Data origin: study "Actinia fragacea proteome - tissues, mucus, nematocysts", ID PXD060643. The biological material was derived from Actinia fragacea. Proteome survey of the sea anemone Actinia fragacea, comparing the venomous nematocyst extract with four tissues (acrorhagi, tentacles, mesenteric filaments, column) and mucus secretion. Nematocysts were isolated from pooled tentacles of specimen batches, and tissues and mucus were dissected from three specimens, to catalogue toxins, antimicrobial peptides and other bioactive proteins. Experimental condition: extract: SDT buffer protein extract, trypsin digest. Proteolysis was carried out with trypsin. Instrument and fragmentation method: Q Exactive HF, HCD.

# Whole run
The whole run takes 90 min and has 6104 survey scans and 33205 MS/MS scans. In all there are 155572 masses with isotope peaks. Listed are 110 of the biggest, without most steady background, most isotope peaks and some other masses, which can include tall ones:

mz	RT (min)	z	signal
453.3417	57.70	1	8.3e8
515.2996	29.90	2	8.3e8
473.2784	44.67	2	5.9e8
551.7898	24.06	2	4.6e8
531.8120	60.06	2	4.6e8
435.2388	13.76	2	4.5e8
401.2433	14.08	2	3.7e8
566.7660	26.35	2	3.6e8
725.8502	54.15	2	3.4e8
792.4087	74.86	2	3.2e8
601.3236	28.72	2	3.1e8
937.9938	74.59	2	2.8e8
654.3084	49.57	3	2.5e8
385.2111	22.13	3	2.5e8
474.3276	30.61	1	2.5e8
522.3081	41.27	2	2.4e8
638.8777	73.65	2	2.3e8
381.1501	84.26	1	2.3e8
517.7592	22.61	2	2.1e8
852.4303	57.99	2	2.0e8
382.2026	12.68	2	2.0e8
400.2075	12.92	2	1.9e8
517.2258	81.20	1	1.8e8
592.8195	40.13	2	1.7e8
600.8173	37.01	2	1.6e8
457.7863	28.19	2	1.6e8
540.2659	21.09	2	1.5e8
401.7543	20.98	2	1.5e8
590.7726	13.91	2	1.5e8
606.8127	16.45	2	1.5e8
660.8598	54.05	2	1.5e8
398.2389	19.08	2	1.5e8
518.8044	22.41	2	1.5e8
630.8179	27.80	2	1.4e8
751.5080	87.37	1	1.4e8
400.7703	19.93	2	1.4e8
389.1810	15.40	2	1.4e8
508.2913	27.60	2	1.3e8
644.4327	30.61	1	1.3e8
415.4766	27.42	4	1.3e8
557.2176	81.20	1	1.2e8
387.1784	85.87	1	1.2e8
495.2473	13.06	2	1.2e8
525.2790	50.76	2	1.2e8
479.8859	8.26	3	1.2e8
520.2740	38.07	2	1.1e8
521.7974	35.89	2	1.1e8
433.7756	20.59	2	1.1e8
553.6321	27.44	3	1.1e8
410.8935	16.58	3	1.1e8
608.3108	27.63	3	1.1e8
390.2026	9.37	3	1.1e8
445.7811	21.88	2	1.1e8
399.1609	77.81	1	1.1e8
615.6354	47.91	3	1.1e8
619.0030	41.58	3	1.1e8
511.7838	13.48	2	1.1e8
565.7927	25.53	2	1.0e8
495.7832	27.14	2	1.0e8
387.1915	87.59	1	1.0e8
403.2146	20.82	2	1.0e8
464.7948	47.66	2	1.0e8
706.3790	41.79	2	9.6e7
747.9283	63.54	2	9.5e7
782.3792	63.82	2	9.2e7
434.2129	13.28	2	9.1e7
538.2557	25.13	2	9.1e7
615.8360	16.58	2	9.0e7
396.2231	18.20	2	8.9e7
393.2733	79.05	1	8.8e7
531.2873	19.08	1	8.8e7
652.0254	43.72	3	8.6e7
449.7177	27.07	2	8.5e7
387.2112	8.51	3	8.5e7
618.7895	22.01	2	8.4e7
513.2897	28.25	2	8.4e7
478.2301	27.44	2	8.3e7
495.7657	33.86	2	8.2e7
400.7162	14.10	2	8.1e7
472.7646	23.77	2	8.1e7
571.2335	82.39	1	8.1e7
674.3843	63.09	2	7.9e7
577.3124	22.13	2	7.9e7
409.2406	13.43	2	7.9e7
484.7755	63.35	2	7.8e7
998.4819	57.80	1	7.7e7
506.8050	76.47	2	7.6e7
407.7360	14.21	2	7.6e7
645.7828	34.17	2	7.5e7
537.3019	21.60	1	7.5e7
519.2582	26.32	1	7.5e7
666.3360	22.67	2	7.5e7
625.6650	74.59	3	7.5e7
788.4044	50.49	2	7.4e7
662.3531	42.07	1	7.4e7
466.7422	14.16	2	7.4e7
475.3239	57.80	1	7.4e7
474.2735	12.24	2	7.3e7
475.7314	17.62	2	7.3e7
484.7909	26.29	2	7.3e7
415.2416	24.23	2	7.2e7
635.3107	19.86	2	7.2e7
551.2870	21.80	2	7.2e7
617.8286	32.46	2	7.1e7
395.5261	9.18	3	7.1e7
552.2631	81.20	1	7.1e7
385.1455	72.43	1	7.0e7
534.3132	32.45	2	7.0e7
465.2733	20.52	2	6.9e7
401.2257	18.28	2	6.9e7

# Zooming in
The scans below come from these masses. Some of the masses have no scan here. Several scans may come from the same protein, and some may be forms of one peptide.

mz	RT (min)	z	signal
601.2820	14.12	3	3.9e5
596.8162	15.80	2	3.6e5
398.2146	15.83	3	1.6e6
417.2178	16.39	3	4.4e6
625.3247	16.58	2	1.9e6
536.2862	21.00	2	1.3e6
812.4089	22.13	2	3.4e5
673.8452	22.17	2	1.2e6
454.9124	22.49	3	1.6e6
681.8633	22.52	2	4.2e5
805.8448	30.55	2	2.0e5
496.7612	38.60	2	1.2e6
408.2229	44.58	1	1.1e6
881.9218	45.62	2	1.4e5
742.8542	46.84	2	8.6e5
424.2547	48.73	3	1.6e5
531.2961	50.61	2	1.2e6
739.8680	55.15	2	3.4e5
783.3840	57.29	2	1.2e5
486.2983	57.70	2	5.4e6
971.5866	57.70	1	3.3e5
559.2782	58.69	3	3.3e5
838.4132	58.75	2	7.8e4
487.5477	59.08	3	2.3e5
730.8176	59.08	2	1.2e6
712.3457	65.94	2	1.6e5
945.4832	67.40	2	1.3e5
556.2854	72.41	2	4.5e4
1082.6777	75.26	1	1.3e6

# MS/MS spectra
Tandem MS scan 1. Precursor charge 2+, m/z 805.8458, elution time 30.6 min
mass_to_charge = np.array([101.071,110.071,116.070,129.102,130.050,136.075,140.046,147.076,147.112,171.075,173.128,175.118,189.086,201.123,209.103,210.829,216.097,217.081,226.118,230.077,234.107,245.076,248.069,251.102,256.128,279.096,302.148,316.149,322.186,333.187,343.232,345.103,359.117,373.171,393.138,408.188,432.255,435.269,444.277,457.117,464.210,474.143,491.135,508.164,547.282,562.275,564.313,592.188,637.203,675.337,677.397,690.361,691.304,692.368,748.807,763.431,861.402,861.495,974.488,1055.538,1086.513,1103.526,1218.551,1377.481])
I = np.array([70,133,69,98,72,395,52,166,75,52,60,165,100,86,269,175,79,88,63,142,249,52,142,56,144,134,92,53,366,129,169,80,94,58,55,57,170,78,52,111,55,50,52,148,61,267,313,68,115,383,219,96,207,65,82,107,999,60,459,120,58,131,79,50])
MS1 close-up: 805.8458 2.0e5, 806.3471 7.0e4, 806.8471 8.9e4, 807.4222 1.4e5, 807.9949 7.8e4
Putative peptide: YDNDELGEGADVSAR
How sure: almost certain
Next best: none close
From: Uncharacterized protein LOC116293369 (LOC116293369, A0A6P8HJT9, Actinia tenebrosa)
Fragment matches: {"136.075": "imm Y", "175.118": "y1", "251.102": "a2", "279.096": "b2", "333.187": "y3", "345.103": "internal DND", "359.117": "internal NDE", "373.171": "internal ADVS", "393.138": "b3", "432.255": "y4", "474.143": "internal DNDE", "491.135": "b4-NH3", "508.164": "b4", "547.282": "y5", "637.203": "b5", "675.337": "y7", "861.402": "y9", "974.488": "y10", "1086.513": "y11-NH3", "1103.526": "y11", "1218.551": "y12"}

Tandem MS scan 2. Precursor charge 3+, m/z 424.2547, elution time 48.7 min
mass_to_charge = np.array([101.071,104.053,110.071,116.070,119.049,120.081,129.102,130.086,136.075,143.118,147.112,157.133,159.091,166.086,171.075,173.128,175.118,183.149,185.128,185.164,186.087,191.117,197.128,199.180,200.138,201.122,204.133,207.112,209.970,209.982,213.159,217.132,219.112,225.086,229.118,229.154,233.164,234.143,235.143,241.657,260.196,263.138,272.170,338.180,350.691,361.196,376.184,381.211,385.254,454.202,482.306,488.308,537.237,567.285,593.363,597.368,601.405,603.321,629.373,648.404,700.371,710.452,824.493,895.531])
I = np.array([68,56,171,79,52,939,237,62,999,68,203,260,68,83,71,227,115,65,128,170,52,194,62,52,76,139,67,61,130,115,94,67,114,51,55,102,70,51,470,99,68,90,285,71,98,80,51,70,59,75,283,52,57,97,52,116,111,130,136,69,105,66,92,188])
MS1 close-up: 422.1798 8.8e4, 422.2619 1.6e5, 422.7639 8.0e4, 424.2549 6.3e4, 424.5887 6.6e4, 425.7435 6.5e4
Putative peptide: YVIANISHLLK
How sure: almost certain
Next best: none close
From: Alanine--glyoxylate aminotransferase (LOC116301113, A0A6P8IH56, Actinia tenebrosa)
Fragment matches: {"110.071": "imm H", "129.102": "y1-H2O", "130.086": "y1-NH3", "136.075": "imm Y", "147.112": "y1", "235.143": "a2", "260.196": "y2", "263.138": "b2", "338.180": "internal ISH", "597.368": "y5", "710.452": "y6", "824.493": "y7", "895.531": "y8"}

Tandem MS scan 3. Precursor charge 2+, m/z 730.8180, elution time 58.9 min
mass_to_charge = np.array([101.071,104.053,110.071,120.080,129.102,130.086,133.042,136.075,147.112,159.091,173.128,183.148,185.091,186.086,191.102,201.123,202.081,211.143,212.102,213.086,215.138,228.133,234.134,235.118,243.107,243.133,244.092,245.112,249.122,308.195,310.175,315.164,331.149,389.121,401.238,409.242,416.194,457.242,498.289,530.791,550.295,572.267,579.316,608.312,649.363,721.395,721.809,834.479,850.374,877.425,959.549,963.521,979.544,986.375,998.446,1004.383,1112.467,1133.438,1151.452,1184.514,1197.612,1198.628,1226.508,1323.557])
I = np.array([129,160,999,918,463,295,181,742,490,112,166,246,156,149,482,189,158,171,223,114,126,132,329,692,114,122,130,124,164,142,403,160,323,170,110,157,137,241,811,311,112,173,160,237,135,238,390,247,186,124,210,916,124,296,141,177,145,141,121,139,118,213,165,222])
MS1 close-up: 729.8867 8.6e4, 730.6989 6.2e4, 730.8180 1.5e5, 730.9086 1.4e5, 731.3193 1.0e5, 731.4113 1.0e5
Putative peptide: HPNFDFMDFYK
How sure: almost certain
Next best: none close
From: Alanine--glyoxylate aminotransferase (LOC116301113, A0A6P8IH56, Actinia tenebrosa)
Fragment matches: {"104.053": "imm M", "110.071": "imm H", "120.080": "imm F", "129.102": "y1-H2O", "130.086": "y1-NH3", "136.075": "imm Y", "147.112": "y1", "212.102": "internal PN", "235.118": "b2", "310.175": "y2", "331.149": "b3-H2O", "457.242": "y3", "572.267": "y4", "721.809": "prec-H2O 2+", "850.374": "y6", "986.375": "b8-H2O", "1004.383": "b8", "1112.467": "y8", "1133.438": "b9-H2O", "1151.452": "b9", "1226.508": "y9", "1323.557": "y10"}

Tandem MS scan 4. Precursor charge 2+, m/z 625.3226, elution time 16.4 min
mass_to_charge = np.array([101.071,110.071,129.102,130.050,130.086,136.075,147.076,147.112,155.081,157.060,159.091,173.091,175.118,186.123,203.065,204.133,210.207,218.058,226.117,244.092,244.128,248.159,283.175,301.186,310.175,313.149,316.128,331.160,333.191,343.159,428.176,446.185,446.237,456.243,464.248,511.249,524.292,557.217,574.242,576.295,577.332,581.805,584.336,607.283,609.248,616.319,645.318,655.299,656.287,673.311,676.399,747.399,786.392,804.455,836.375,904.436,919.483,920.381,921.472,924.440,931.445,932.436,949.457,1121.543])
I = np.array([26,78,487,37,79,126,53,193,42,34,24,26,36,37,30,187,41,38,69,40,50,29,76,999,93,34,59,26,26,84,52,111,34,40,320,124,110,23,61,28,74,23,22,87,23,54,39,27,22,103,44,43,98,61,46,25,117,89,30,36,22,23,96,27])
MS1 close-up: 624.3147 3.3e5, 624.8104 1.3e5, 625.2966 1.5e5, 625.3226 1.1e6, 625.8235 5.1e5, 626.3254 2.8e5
Putative peptide: SDKDQVIYPGK
How sure: almost certain
Next best: none close
From: Alanine--glyoxylate aminotransferase (LOC116301113, A0A6P8IH56, Actinia tenebrosa)
Fragment matches: {"101.071": "imm Q", "129.102": "y1-H2O", "130.086": "y1-NH3", "136.075": "imm Y", "147.112": "y1", "155.081": "internal PG", "186.123": "y2-H2O", "203.065": "b2", "204.133": "y2", "244.092": "internal DQ", "244.128": "internal DK", "283.175": "y3-H2O", "301.186": "y3", "313.149": "b3-H2O", "331.160": "b3", "343.159": "internal DQV", "428.176": "b4-H2O", "446.185": "b4", "446.237": "y4-H2O", "456.243": "internal DQVI", "464.248": "y4", "524.292": "y9 2+", "557.217": "b5-NH3", "574.242": "b5", "577.332": "y5", "581.805": "y10 2+", "616.319": "prec-H2O 2+", "645.318": "a6", "655.299": "b6-H2O", "656.287": "b6-NH3", "673.311": "b6", "676.399": "y6", "786.392": "b7", "804.455": "y7", "919.483": "y8", "931.445": "b8-H2O", "932.436": "b8-NH3", "949.457": "b8"}

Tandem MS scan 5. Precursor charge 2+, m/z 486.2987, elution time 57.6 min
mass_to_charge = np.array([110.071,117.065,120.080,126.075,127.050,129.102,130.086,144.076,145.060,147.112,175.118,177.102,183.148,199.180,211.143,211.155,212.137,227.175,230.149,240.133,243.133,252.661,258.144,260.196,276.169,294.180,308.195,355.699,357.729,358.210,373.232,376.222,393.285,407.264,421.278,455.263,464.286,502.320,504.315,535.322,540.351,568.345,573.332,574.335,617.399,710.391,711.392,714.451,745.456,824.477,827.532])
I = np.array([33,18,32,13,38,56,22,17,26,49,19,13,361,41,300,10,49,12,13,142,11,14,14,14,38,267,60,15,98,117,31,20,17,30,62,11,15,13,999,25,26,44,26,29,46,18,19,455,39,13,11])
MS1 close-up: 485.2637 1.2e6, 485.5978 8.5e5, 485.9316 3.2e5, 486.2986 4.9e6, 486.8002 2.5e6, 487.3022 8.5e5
Putative peptide: GSIPIPIFK
How sure: almost certain
Next best: none close
From: Electron transfer flavoprotein-ubiquinone oxidoreductase (LOC116286884, A0A6P8H0X8, Actinia tenebrosa)
Fragment matches: {"117.065": "a2", "120.080": "imm F", "127.050": "b2-H2O", "129.102": "y1-H2O", "130.086": "y1-NH3", "145.060": "b2", "147.112": "y1", "183.148": "internal IP-CO", "211.143": "internal IP", "230.149": "a3", "240.133": "b3-H2O", "252.661": "y4 2+", "258.144": "b3", "276.169": "y2-H2O", "294.180": "y2", "308.195": "internal PIP", "357.729": "y6 2+", "358.210": "internal PIF", "407.264": "y3", "421.278": "internal IPIP", "504.315": "y4", "568.345": "internal PIPIF", "617.399": "y5", "714.451": "y6", "827.532": "y7"}

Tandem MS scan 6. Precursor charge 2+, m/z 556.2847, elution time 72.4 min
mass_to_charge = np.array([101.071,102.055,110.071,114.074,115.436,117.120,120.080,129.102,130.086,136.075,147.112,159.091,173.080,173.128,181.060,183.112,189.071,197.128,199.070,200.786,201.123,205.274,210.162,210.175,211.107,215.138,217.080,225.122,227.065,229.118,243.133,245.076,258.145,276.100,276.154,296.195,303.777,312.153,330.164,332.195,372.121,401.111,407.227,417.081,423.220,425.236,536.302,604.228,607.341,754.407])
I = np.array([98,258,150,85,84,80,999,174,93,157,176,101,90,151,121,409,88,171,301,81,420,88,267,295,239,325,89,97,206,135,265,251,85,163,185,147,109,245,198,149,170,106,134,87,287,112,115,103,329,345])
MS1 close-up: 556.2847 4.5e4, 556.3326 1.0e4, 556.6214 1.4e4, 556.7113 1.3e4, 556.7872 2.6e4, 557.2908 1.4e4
Putative peptide: EDIFAIFEK
How sure: almost certain
Next best: none close
From: Protein polybromo-1-like (LOC116298179, A0A6P8IAX4, Actinia tenebrosa)
Fragment matches: {"102.055": "a1", "120.080": "imm F", "129.102": "y1-H2O", "130.086": "y1-NH3", "147.112": "y1", "217.080": "a2", "227.065": "b2-H2O", "245.076": "b2", "258.145": "y2-H2O", "276.154": "y2", "330.164": "a3", "332.195": "internal IFA", "423.220": "y3", "536.302": "y4", "607.341": "y5", "754.407": "y6"}

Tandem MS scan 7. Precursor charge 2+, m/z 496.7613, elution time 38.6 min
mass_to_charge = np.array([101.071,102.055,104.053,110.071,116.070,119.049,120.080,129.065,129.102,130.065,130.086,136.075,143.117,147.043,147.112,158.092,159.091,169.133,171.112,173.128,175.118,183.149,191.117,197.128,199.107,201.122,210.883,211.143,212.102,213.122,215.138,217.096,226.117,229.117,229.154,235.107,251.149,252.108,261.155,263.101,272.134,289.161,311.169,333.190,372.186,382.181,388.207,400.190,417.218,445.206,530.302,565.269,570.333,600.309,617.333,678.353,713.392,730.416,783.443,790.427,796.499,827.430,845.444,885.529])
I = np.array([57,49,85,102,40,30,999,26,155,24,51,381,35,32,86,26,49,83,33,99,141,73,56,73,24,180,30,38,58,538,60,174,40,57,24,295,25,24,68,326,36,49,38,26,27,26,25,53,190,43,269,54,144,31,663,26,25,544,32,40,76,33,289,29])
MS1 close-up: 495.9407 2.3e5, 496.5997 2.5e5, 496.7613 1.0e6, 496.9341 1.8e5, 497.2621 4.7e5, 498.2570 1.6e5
Putative peptide: FDLSIQNR
How sure: almost certain
Next best: none close
From: Isocitrate dehydrogenase [NADP] (LOC116307767, A0A6P8J1Y7, Actinia tenebrosa)
Fragment matches: {"101.071": "imm Q", "120.080": "imm F", "158.092": "y1-NH3", "173.128": "internal LS-CO", "175.118": "y1", "201.122": "internal LS", "229.117": "internal DL", "235.107": "a2", "263.101": "b2", "272.134": "y2-NH3", "289.161": "y2", "400.190": "y3-NH3", "417.218": "y3", "445.206": "b4-H2O", "530.302": "y4", "600.309": "y5-NH3", "617.333": "y5", "713.392": "y6-NH3", "730.416": "y6", "827.430": "y7-H2O", "845.444": "y7"}

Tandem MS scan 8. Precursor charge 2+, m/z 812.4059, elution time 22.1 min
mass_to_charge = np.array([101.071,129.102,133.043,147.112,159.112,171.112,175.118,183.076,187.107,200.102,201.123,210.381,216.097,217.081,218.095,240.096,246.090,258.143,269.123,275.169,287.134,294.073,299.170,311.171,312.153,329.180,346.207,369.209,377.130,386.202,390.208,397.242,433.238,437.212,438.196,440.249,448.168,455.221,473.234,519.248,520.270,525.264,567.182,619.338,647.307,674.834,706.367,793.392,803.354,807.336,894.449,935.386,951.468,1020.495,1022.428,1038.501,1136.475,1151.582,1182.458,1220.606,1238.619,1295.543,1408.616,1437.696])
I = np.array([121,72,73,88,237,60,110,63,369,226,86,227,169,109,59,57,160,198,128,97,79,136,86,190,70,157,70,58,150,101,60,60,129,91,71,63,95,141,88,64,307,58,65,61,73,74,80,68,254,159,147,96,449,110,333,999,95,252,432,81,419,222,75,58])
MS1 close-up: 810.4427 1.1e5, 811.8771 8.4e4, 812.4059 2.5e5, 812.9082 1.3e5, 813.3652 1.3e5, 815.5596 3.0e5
Putative peptide: SVAQSISGTSSVSSAQK
How sure: highly likely
Next best: none close
From: Nuclear receptor coactivator 5-like (LOC116305568, A0A6P8IVQ4, Actinia tenebrosa)
Fragment matches: {"101.071": "imm Q", "129.102": "y1-H2O", "147.112": "y1", "159.112": "a2", "171.112": "internal VA", "187.107": "b2", "200.102": "internal AQ", "201.123": "internal SI", "216.097": "internal QS", "258.143": "b3", "269.123": "internal AQS-H2O", "275.169": "y2", "287.134": "internal AQS", "299.170": "internal VAQ", "329.180": "y3-NH3", "346.207": "y3", "386.202": "b4", "433.238": "y4", "455.221": "b5-H2O", "473.234": "b5", "520.270": "y5", "619.338": "y6", "674.834": "y14-H2O 2+", "706.367": "y7", "793.392": "y8", "894.449": "y9", "951.468": "y10", "1020.495": "y11-H2O", "1038.501": "y11", "1151.582": "y12", "1220.606": "y13-H2O", "1238.619": "y13", "1437.696": "y15"}

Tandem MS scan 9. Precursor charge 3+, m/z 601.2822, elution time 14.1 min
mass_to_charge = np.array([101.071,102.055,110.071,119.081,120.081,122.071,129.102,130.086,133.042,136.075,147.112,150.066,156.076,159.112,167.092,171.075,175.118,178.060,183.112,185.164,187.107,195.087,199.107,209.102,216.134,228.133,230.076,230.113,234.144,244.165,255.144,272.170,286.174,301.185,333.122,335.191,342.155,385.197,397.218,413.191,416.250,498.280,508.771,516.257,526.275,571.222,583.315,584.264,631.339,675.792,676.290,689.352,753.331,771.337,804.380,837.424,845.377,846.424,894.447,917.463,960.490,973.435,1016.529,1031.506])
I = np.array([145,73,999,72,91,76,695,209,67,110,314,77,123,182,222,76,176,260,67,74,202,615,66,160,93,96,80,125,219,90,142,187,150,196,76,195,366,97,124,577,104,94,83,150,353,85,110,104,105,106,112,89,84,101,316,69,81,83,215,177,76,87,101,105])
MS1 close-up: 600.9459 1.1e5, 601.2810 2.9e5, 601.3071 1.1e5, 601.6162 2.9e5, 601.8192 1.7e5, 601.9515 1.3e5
Putative peptide: KPDENPEQESSASAVGR as its M+1 isotope
How sure: about even
Next best: none close
From: Protein polybromo-1-like (LOC116298179, A0A6P8IAX4, Actinia tenebrosa), if the peptide is right
Fragment matches: {"101.071": "imm Q", "102.055": "imm E", "175.118": "y1", "584.264": "b5"}

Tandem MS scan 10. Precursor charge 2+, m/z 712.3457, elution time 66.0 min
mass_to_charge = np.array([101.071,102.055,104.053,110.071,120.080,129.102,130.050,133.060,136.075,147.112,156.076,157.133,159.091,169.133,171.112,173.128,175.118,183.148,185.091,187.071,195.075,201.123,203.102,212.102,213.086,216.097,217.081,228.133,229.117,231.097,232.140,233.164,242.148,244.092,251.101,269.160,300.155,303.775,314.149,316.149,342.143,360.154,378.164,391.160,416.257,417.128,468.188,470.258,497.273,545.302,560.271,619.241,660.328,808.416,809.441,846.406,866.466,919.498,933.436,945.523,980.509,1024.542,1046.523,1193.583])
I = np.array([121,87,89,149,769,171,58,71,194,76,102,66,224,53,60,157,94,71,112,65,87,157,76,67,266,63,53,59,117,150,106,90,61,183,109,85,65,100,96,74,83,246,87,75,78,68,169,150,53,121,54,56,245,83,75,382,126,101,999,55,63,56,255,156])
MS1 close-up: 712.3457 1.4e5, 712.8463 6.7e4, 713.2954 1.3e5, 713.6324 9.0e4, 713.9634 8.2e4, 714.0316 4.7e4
Putative peptide: ETFLSWDEALGR
How sure: almost certain
Next best: none close
From: Biliverdin reductase A-like (LOC116290024, A0A6P8HCP8, Actinia tenebrosa)
Fragment matches: {"102.055": "a1", "120.080": "imm F", "159.091": "imm W", "171.112": "internal LG", "173.128": "internal LS-CO", "175.118": "y1", "201.123": "internal LS", "203.102": "a2", "213.086": "b2-H2O", "231.097": "b2", "232.140": "y2", "242.148": "internal ALG", "360.154": "b3-H2O", "378.164": "b3", "416.257": "y4", "545.302": "y5", "560.271": "b5-H2O", "660.328": "y6", "846.406": "y7", "933.436": "y8", "1046.523": "y9", "1193.583": "y10"}

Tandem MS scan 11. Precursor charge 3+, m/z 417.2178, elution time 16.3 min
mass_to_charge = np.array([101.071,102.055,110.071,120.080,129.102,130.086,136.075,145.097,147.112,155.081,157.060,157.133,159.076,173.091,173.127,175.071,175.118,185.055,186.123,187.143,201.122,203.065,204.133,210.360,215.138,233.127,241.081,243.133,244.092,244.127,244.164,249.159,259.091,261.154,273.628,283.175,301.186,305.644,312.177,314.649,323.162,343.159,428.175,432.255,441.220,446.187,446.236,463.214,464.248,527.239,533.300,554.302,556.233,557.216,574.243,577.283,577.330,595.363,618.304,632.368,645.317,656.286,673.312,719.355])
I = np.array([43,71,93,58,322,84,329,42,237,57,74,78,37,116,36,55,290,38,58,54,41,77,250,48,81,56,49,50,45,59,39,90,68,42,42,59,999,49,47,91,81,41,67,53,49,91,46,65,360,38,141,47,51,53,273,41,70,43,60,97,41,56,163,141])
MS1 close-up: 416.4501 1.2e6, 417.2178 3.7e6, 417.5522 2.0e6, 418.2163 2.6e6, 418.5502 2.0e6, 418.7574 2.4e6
The same neutral mass as scan 4, in a different charge state and at about the same time. Shared peaks include scan 4's b4, b5, b6, y1, y2, y3, y4 and y5.
Putative peptide: SDKDQVIYPGK
How sure: almost certain
Next best: none close
From: Alanine--glyoxylate aminotransferase (LOC116301113, A0A6P8IH56, Actinia tenebrosa)
Fragment matches: {"101.071": "imm Q", "129.102": "y1-H2O", "130.086": "y1-NH3", "136.075": "imm Y", "147.112": "y1", "155.081": "internal PG", "175.071": "a2", "185.055": "b2-H2O", "186.123": "y2-H2O", "203.065": "b2", "204.133": "y2", "244.092": "internal DQ", "244.127": "internal DK", "283.175": "y3-H2O", "301.186": "y3", "343.159": "internal DQV", "428.175": "b4-H2O", "446.187": "b4", "446.236": "y4-H2O", "464.248": "y4", "556.233": "b5-H2O", "557.216": "b5-NH3", "574.243": "b5", "577.330": "y5", "645.317": "a6", "656.286": "b6-NH3", "673.312": "b6"}

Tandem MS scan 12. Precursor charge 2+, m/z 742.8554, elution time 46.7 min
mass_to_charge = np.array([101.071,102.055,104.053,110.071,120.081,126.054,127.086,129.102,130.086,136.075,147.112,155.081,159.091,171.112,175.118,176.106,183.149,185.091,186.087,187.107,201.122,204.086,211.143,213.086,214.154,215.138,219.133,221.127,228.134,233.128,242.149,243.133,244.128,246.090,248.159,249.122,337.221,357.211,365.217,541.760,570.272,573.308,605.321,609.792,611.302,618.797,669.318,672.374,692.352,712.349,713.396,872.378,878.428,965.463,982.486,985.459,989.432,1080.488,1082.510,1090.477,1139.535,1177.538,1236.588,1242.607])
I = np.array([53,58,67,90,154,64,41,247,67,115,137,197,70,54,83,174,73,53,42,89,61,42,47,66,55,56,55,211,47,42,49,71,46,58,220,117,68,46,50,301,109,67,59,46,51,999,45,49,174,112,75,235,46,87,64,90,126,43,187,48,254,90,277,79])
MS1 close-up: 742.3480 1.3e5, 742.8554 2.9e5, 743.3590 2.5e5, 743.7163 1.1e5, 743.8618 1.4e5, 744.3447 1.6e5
Putative peptide: FTPGPLC(+57.02)TSFETK
How sure: almost certain
Next best: none close
From: Alanine--glyoxylate aminotransferase (LOC116301113, A0A6P8IH56, Actinia tenebrosa)
Fragment matches: {"102.055": "imm E", "120.081": "imm F", "127.086": "internal PG-CO", "129.102": "y1-H2O", "130.086": "y1-NH3", "147.112": "y1", "155.081": "internal PG", "183.149": "internal PL-CO", "211.143": "internal PL", "221.127": "a2", "248.159": "y2", "249.122": "b2", "365.217": "internal PGPL", "541.760": "y9 2+", "570.272": "y10 2+", "609.792": "y11-H2O 2+", "611.302": "y5", "618.797": "y11 2+", "669.318": "y12 2+", "712.349": "y6", "872.378": "y7", "985.459": "y8", "1082.510": "y9", "1139.535": "y10", "1236.588": "y11"}

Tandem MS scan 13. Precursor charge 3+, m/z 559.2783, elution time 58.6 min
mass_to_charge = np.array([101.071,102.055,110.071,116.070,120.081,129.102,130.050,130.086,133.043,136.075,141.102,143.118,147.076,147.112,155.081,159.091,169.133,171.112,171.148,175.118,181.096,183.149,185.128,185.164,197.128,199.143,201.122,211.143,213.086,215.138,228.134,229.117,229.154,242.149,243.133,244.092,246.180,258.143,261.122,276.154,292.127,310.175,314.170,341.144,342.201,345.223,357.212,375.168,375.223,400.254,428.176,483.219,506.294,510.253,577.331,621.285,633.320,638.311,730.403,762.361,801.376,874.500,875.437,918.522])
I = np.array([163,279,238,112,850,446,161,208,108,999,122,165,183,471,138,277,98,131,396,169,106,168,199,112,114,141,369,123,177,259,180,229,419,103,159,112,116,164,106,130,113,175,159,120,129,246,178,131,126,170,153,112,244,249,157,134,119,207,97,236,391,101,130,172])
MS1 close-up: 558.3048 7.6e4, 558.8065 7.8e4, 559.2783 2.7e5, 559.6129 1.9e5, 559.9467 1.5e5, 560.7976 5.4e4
Putative peptide: KDIFEEIYQAEYK
How sure: almost certain
Next best: none close
From: Isocitrate dehydrogenase [NADP] (LOC116307767, A0A6P8J1Y7, Actinia tenebrosa)
Fragment matches: {"101.071": "imm Q", "102.055": "imm E", "120.081": "imm F", "129.102": "y1-H2O", "130.086": "y1-NH3", "136.075": "imm Y", "147.076": "y2-NH3 2+", "147.112": "y1", "310.175": "y2", "357.212": "b3", "510.253": "y4", "621.285": "y5-NH3", "633.320": "b5", "638.311": "y5", "762.361": "b6", "801.376": "y6", "875.437": "b7"}

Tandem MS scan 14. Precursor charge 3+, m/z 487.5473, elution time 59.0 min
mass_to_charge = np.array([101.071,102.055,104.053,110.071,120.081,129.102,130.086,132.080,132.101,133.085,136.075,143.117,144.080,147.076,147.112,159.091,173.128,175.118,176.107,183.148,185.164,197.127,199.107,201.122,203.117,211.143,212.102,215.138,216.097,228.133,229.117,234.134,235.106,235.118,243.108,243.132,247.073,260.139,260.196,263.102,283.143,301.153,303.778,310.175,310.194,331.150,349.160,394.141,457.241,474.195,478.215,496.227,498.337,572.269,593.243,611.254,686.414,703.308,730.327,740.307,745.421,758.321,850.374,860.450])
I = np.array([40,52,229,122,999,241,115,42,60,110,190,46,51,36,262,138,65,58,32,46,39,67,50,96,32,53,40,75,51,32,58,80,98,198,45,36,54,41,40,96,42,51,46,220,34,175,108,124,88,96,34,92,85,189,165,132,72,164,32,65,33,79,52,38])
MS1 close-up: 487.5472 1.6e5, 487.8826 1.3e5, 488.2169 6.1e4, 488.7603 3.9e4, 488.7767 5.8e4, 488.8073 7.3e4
The same neutral mass as scan 3, at another charge and at about the same time. Recurring here: that scan's b2, y1, y2, y3, y4 and y6.
Putative peptide: HPNFDFMDFYK
How sure: almost certain
Next best: none close
From: Alanine--glyoxylate aminotransferase (LOC116301113, A0A6P8IH56, Actinia tenebrosa)
Fragment matches: {"104.053": "imm M", "110.071": "imm H", "120.081": "imm F", "129.102": "y1-H2O", "130.086": "y1-NH3", "136.075": "imm Y", "147.076": "y2-NH3 2+", "147.112": "y1", "212.102": "internal PN", "235.106": "internal FD-CO", "235.118": "b2", "247.073": "internal MD", "263.102": "internal FD", "310.175": "y2", "331.150": "b3-H2O", "349.160": "b3", "394.141": "internal DFM", "457.241": "y3", "474.195": "y7-H2O 2+", "478.215": "b4-H2O", "496.227": "b4", "572.269": "y4", "593.243": "b5-H2O", "611.254": "b5", "703.308": "y5", "730.327": "a6", "740.307": "b6-H2O", "758.321": "b6", "850.374": "y6"}

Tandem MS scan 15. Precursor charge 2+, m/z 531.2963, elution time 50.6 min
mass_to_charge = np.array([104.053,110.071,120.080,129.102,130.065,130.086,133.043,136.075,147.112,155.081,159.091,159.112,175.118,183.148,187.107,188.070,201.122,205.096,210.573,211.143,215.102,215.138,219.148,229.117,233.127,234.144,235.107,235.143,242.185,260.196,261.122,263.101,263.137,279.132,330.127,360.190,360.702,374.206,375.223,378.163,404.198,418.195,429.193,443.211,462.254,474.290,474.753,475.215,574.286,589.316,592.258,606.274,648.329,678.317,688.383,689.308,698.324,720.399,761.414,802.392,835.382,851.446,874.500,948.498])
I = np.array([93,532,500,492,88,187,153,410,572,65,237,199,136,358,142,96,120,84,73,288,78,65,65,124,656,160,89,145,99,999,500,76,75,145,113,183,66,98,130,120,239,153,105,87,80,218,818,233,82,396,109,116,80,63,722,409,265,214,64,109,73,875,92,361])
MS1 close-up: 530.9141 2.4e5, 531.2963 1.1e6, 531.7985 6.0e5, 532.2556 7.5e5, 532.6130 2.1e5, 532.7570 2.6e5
Putative peptide: LPYVDVDLK
How sure: almost certain
Next best: none close
From: Isocitrate dehydrogenase [NADP] (LOC116307767, A0A6P8J1Y7, Actinia tenebrosa)
Fragment matches: {"129.102": "y1-H2O", "130.086": "y1-NH3", "136.075": "imm Y", "147.112": "y1", "183.148": "a2", "187.107": "internal VD-CO", "201.122": "internal DL-CO", "211.143": "b2", "215.102": "internal VD", "229.117": "internal DL", "233.127": "internal PY-CO", "235.143": "internal YV-CO", "242.185": "y2-H2O", "260.196": "y2", "261.122": "internal PY", "263.137": "internal YV", "330.127": "internal DVD", "360.190": "internal PYV", "374.206": "b3", "375.223": "y3", "378.163": "internal YVD", "429.193": "internal VDVD", "443.211": "internal DVDL", "474.290": "y4", "474.753": "y8 2+", "475.215": "internal PYVD", "574.286": "internal PYVDV", "589.316": "y5", "688.383": "y6", "689.308": "internal PYVDVD", "802.392": "b7", "851.446": "y7", "948.498": "y8"}

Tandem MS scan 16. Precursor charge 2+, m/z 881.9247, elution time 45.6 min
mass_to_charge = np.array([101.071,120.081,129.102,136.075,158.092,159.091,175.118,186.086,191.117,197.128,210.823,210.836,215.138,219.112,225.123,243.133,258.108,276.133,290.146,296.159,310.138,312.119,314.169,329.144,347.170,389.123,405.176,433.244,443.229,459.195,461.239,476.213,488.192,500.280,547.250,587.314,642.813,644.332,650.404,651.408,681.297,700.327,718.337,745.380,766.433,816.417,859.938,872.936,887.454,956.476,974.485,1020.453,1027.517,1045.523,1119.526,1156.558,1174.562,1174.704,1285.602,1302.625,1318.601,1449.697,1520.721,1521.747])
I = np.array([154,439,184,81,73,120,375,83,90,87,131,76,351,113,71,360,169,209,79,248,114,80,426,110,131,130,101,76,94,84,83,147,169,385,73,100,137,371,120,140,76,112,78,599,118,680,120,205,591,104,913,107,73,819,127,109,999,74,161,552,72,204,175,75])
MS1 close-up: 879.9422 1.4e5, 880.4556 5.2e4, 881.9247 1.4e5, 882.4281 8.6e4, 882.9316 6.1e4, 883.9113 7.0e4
Putative peptide: EIAFQEASAATGSPIDR
How sure: highly likely
Next best: none close
From: Uncharacterized protein LOC116293369 (LOC116293369, A0A6P8HJT9, Actinia tenebrosa)
Fragment matches: {"101.071": "imm Q", "120.081": "imm F", "158.092": "y1-NH3", "175.118": "y1", "191.117": "internal AF-CO", "215.138": "a2", "219.112": "internal AF", "225.123": "b2-H2O", "243.133": "b2", "258.108": "internal QE", "276.133": "internal FQ", "290.146": "y2", "296.159": "b3-H2O", "314.169": "b3", "329.144": "internal QEA", "347.170": "internal AFQ", "405.176": "internal FQE", "433.244": "a4", "443.229": "b4-H2O", "461.239": "b4", "476.213": "internal AFQE", "500.280": "y4", "587.314": "y5", "642.813": "y13-H2O 2+", "644.332": "y6", "700.327": "b6-H2O", "718.337": "b6", "745.380": "y7", "816.417": "y8", "887.454": "y9", "956.476": "y10-H2O", "974.485": "y10", "1027.517": "y11-H2O", "1045.523": "y11", "1119.526": "b11", "1156.558": "y12-H2O", "1174.562": "y12", "1285.602": "y13-NH3", "1302.625": "y13", "1449.697": "y14", "1520.721": "y15"}

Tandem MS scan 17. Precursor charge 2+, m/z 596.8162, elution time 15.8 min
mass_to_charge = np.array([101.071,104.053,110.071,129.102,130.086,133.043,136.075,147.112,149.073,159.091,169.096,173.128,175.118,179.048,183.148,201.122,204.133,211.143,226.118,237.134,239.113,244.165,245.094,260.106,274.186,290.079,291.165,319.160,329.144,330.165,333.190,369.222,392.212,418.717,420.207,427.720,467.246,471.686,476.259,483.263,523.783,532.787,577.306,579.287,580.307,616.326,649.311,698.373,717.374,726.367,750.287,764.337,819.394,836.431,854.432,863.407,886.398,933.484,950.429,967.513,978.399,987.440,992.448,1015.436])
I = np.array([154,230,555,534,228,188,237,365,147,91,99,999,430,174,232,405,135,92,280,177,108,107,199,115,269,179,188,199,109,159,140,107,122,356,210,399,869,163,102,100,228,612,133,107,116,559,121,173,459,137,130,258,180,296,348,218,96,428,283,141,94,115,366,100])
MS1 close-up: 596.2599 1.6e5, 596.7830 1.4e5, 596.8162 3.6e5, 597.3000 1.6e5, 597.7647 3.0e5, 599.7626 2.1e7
Putative peptide: GAPLHTPVTGDK
How sure: almost certain
Next best: none close
From: Electron transfer flavoprotein-ubiquinone oxidoreductase (LOC116286884, A0A6P8H0X8, Actinia tenebrosa)
Fragment matches: {"101.071": "a2", "110.071": "imm H", "129.102": "y1-H2O", "130.086": "y1-NH3", "147.112": "y1", "226.118": "b3", "319.160": "y3", "418.717": "y8-H2O 2+", "420.207": "y4", "427.720": "y8 2+", "476.259": "b5", "523.783": "y10-H2O 2+", "532.787": "y10 2+", "577.306": "b6", "616.326": "y6", "717.374": "y7", "854.432": "y8", "967.513": "y9"}

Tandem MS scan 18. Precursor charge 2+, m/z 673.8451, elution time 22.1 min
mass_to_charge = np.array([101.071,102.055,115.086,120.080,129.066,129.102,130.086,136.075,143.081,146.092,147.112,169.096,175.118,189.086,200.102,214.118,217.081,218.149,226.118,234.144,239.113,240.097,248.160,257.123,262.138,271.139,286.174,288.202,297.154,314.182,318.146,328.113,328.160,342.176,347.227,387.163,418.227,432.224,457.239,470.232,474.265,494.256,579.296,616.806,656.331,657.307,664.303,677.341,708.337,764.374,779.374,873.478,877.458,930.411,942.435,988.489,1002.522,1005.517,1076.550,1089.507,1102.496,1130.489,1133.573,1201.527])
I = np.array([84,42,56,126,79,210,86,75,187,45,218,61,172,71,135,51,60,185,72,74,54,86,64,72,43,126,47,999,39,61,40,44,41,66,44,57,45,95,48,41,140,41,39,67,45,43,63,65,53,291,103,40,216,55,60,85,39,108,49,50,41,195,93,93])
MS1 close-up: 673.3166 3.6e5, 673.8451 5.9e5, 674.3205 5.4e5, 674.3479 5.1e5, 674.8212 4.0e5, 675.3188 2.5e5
Putative peptide: AAAGAQLSSNELSK
How sure: almost certain
Next best: none close
From: Nuclear receptor coactivator 5-like (LOC116305568, A0A6P8IVQ4, Actinia tenebrosa)
Fragment matches: {"101.071": "imm Q", "102.055": "imm E", "115.086": "a2", "129.102": "y1-H2O", "130.086": "y1-NH3", "143.081": "b2", "147.112": "y1", "200.102": "internal AAG", "214.118": "b3", "234.144": "y2", "257.123": "internal GAQ", "271.139": "b4", "314.182": "a5", "328.160": "internal AGAQ", "342.176": "b5", "347.227": "y3", "470.232": "b6", "494.256": "y9-H2O 2+", "677.341": "y6", "764.374": "y7", "877.458": "y8", "988.489": "y9-NH3", "1005.517": "y9", "1076.550": "y10", "1133.573": "y11"}

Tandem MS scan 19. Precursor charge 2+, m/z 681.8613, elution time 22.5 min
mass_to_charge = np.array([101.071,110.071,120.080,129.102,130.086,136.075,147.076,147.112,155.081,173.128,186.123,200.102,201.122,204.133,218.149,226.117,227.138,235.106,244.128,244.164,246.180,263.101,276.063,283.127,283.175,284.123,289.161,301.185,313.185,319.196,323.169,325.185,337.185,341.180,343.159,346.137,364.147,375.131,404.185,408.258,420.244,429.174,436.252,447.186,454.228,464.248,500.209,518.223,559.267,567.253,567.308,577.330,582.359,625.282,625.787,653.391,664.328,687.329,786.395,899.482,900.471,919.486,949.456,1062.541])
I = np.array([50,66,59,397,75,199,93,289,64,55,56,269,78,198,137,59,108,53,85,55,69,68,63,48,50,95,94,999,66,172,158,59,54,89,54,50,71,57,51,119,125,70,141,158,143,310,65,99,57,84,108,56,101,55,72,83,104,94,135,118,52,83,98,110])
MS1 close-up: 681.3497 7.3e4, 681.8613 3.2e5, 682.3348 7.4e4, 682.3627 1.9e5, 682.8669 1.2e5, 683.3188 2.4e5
Compared with scan 11, the neutral mass is about 113.08 Da heavier. The peaks in common include scan 11's y1, y2, y3, y4 and y5. Shifted by that mass: that scan's b4 to 559.267 (b5 here), b5 to 687.329 (b6 here), b6 to 786.395 (b7 here).
Putative peptide: LSDKDQVIYPGK
How sure: highly likely
Next best: none close
From: Alanine--glyoxylate aminotransferase (LOC116301113, A0A6P8IH56, Actinia tenebrosa)
Fragment matches: {"101.071": "imm Q", "129.102": "y1-H2O", "130.086": "y1-NH3", "136.075": "imm Y", "147.112": "y1", "173.128": "a2", "186.123": "y2-H2O", "201.122": "b2", "204.133": "y2", "283.175": "y3-H2O", "301.185": "y3", "343.159": "internal DQV", "464.248": "y4", "559.267": "b5", "577.330": "y5", "687.329": "b6", "786.395": "b7", "899.482": "b8", "919.486": "y8", "1062.541": "b9"}

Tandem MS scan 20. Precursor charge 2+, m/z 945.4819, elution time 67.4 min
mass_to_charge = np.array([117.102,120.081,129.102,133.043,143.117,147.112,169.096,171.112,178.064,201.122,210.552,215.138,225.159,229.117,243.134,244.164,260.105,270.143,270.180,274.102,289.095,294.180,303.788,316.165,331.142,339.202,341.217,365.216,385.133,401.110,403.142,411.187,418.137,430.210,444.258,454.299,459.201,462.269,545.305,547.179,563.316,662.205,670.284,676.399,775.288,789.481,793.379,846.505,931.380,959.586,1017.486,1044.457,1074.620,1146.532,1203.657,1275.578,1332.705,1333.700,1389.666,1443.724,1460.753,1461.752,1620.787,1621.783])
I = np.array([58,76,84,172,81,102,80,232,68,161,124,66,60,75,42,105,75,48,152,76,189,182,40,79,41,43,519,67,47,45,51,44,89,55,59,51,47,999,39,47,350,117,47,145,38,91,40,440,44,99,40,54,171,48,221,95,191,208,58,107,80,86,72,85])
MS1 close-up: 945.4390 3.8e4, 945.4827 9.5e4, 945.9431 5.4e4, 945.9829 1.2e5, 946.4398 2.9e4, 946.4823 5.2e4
Putative peptide: GLVC(+57.02)QEEDIGLLTPAFK
How sure: almost certain
Next best: none close
From: Biliverdin reductase A-like (LOC116290024, A0A6P8HCP8, Actinia tenebrosa)
Fragment matches: {"120.081": "imm F", "129.102": "y1-H2O", "133.043": "imm C(cam)", "143.117": "a2", "147.112": "y1", "169.096": "internal PA", "171.112": "b2", "201.122": "internal DI-CO", "215.138": "internal LT", "229.117": "internal DI", "260.105": "internal VC(+57.02)", "270.143": "internal TPA", "270.180": "b3", "289.095": "internal C(+57.02)Q", "294.180": "y2", "316.165": "internal PAF", "365.216": "y3", "418.137": "internal C(+57.02)QE", "430.210": "b4", "444.258": "y4-H2O", "462.269": "y4", "545.305": "y5-H2O", "547.179": "internal C(+57.02)QEE", "563.316": "y5", "670.284": "b6-NH3", "676.399": "y6", "789.481": "y7", "846.505": "y8", "931.380": "b8", "959.586": "y9", "1044.457": "b9", "1074.620": "y10", "1203.657": "y11", "1332.705": "y12", "1333.700": "y12 iso1", "1443.724": "y13-NH3", "1460.753": "y13", "1461.752": "y13 iso1", "1620.787": "y14", "1621.783": "y14 iso1"}

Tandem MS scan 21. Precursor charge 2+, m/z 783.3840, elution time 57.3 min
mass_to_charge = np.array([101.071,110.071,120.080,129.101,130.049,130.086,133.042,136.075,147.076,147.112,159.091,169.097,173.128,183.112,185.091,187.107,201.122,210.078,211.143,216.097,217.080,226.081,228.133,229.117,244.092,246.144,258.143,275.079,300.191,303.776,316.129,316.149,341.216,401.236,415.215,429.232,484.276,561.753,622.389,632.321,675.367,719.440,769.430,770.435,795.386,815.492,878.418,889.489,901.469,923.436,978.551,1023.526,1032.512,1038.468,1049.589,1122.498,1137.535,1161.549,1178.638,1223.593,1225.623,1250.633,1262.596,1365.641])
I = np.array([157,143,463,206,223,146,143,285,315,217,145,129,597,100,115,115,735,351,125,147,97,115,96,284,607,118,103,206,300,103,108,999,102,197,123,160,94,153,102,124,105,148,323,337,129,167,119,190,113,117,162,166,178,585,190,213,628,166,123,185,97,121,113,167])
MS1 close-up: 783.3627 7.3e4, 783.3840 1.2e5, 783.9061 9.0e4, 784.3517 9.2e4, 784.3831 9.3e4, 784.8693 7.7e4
Putative peptide: SLDIVDQYENLEK
How sure: almost certain
Next best: none close
From: Alanine--glyoxylate aminotransferase (LOC116301113, A0A6P8IH56, Actinia tenebrosa)
Fragment matches: {"101.071": "imm Q", "129.101": "y1-H2O", "130.086": "y1-NH3", "136.075": "imm Y", "147.112": "y1", "173.128": "a2", "183.112": "b2-H2O", "201.122": "b2", "258.143": "y2-H2O", "316.149": "b3", "401.236": "a4", "429.232": "b4", "632.321": "y5", "795.386": "y6", "923.436": "y7", "1038.468": "y8", "1137.535": "y9", "1365.641": "y11"}

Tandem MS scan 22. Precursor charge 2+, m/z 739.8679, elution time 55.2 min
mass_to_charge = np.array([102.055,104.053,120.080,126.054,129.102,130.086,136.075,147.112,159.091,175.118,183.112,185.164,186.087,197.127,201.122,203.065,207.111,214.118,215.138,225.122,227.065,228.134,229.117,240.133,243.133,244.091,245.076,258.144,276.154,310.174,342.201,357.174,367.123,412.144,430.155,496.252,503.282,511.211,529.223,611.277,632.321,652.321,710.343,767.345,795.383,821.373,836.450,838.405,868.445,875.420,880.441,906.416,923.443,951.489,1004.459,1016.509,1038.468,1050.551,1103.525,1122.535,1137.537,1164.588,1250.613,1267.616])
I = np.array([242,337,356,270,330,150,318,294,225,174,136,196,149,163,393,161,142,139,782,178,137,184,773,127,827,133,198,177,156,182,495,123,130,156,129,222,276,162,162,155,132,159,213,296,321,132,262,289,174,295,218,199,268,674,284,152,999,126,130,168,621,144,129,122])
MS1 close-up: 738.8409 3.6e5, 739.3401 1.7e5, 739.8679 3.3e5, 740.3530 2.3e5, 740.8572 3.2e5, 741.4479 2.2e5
Against scan 21, the neutral mass is about 87.03 Da lighter. Shared peaks include scan 21's y1, y5, y6, y7, y8 and y9. Shifted by that mass: that scan's b3 to 229.117 (b2 here), b4 to 342.201 (b3 here).
Putative peptide: LDIVDQYENLEK
How sure: almost certain
Next best: none close
From: Alanine--glyoxylate aminotransferase (LOC116301113, A0A6P8IH56, Actinia tenebrosa)
Fragment matches: {"102.055": "imm E", "129.102": "y1-H2O", "130.086": "y1-NH3", "136.075": "imm Y", "147.112": "y1", "201.122": "a2", "229.117": "b2", "258.144": "y2-H2O", "276.154": "y2", "342.201": "b3", "357.174": "internal ENL", "503.282": "y4", "632.321": "y5", "795.383": "y6", "906.416": "y7-NH3", "923.443": "y7", "1038.468": "y8", "1137.537": "y9", "1250.613": "y10"}

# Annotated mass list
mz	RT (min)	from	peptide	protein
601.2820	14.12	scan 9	KPDENPEQESSASAVGR as its M+1 isotope (only a guess)	Protein polybromo-1-like (A0A6P8IAX4), if the peptide is right
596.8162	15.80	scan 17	GAPLHTPVTGDK	Electron transfer flavoprotein-ubiquinone oxidoreductase (A0A6P8H0X8)
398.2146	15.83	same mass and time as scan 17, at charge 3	GAPLHTPVTGDK	Electron transfer flavoprotein-ubiquinone oxidoreductase (A0A6P8H0X8)
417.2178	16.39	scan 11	SDKDQVIYPGK	Alanine--glyoxylate aminotransferase (A0A6P8IH56)
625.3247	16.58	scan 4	SDKDQVIYPGK	Alanine--glyoxylate aminotransferase (A0A6P8IH56)
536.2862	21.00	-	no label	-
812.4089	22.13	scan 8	SVAQSISGTSSVSSAQK	Nuclear receptor coactivator 5-like (A0A6P8IVQ4)
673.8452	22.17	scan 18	AAAGAQLSSNELSK	Nuclear receptor coactivator 5-like (A0A6P8IVQ4)
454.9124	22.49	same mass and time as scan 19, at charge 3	LSDKDQVIYPGK	Alanine--glyoxylate aminotransferase (A0A6P8IH56)
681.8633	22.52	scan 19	LSDKDQVIYPGK	Alanine--glyoxylate aminotransferase (A0A6P8IH56)
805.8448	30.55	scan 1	YDNDELGEGADVSAR	Uncharacterized protein LOC116293369 (A0A6P8HJT9)
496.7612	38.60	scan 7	FDLSIQNR	Isocitrate dehydrogenase [NADP] (A0A6P8J1Y7)
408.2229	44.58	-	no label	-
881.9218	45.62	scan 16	EIAFQEASAATGSPIDR	Uncharacterized protein LOC116293369 (A0A6P8HJT9)
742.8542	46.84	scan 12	FTPGPLC(+57.02)TSFETK	Alanine--glyoxylate aminotransferase (A0A6P8IH56)
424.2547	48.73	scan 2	YVIANISHLLK	Alanine--glyoxylate aminotransferase (A0A6P8IH56)
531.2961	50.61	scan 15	LPYVDVDLK	Isocitrate dehydrogenase [NADP] (A0A6P8J1Y7)
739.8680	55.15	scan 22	LDIVDQYENLEK	Alanine--glyoxylate aminotransferase (A0A6P8IH56)
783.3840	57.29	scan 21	SLDIVDQYENLEK	Alanine--glyoxylate aminotransferase (A0A6P8IH56)
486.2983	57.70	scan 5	GSIPIPIFK	Electron transfer flavoprotein-ubiquinone oxidoreductase (A0A6P8H0X8)
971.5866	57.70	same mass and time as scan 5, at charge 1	GSIPIPIFK	Electron transfer flavoprotein-ubiquinone oxidoreductase (A0A6P8H0X8)
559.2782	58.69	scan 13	KDIFEEIYQAEYK	Isocitrate dehydrogenase [NADP] (A0A6P8J1Y7)
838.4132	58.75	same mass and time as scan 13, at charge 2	KDIFEEIYQAEYK	Isocitrate dehydrogenase [NADP] (A0A6P8J1Y7)
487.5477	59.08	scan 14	HPNFDFMDFYK	Alanine--glyoxylate aminotransferase (A0A6P8IH56)
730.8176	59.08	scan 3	HPNFDFMDFYK	Alanine--glyoxylate aminotransferase (A0A6P8IH56)
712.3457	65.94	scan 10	ETFLSWDEALGR	Biliverdin reductase A-like (A0A6P8HCP8)
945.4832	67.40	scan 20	GLVC(+57.02)QEEDIGLLTPAFK	Biliverdin reductase A-like (A0A6P8HCP8)
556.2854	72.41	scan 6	EDIFAIFEK	Protein polybromo-1-like (A0A6P8IAX4)
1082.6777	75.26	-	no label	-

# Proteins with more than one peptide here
- Scans 1 and 16: 2 peptides of Uncharacterized protein LOC116293369 (LOC116293369, A0A6P8HJT9, Actinia tenebrosa). These scans cover residues 217-231 and 294-310 of its 436 residues.
- Scans 2, 3, 4, 11, 12, 14, 19, 21 and 22: 7 peptides of Alanine--glyoxylate aminotransferase (LOC116301113, A0A6P8IH56, Actinia tenebrosa). These scans cover residues 55-67, 253-263, 272-284, 357-367 and 369-380 of its 422 residues.
- Scans 5 and 17: 2 peptides of Electron transfer flavoprotein-ubiquinone oxidoreductase (LOC116286884, A0A6P8H0X8, Actinia tenebrosa). These scans cover residues 128-139 and 147-155 of its 613 residues.
- Scans 7, 13 and 15: 3 peptides of Isocitrate dehydrogenase [NADP] (LOC116307767, A0A6P8J1Y7, Actinia tenebrosa). These scans cover residues 31-39, 41-48 and 223-235 of its 412 residues.
- Scans 8 and 18: 2 peptides of Nuclear receptor coactivator 5-like (LOC116305568, A0A6P8IVQ4, Actinia tenebrosa). These scans cover residues 510-523 and 593-609 of its 968 residues.
- Scans 10 and 20: 2 peptides of Biliverdin reductase A-like (LOC116290024, A0A6P8HCP8, Actinia tenebrosa). These scans cover residues 49-60 and 113-129 of its 313 residues.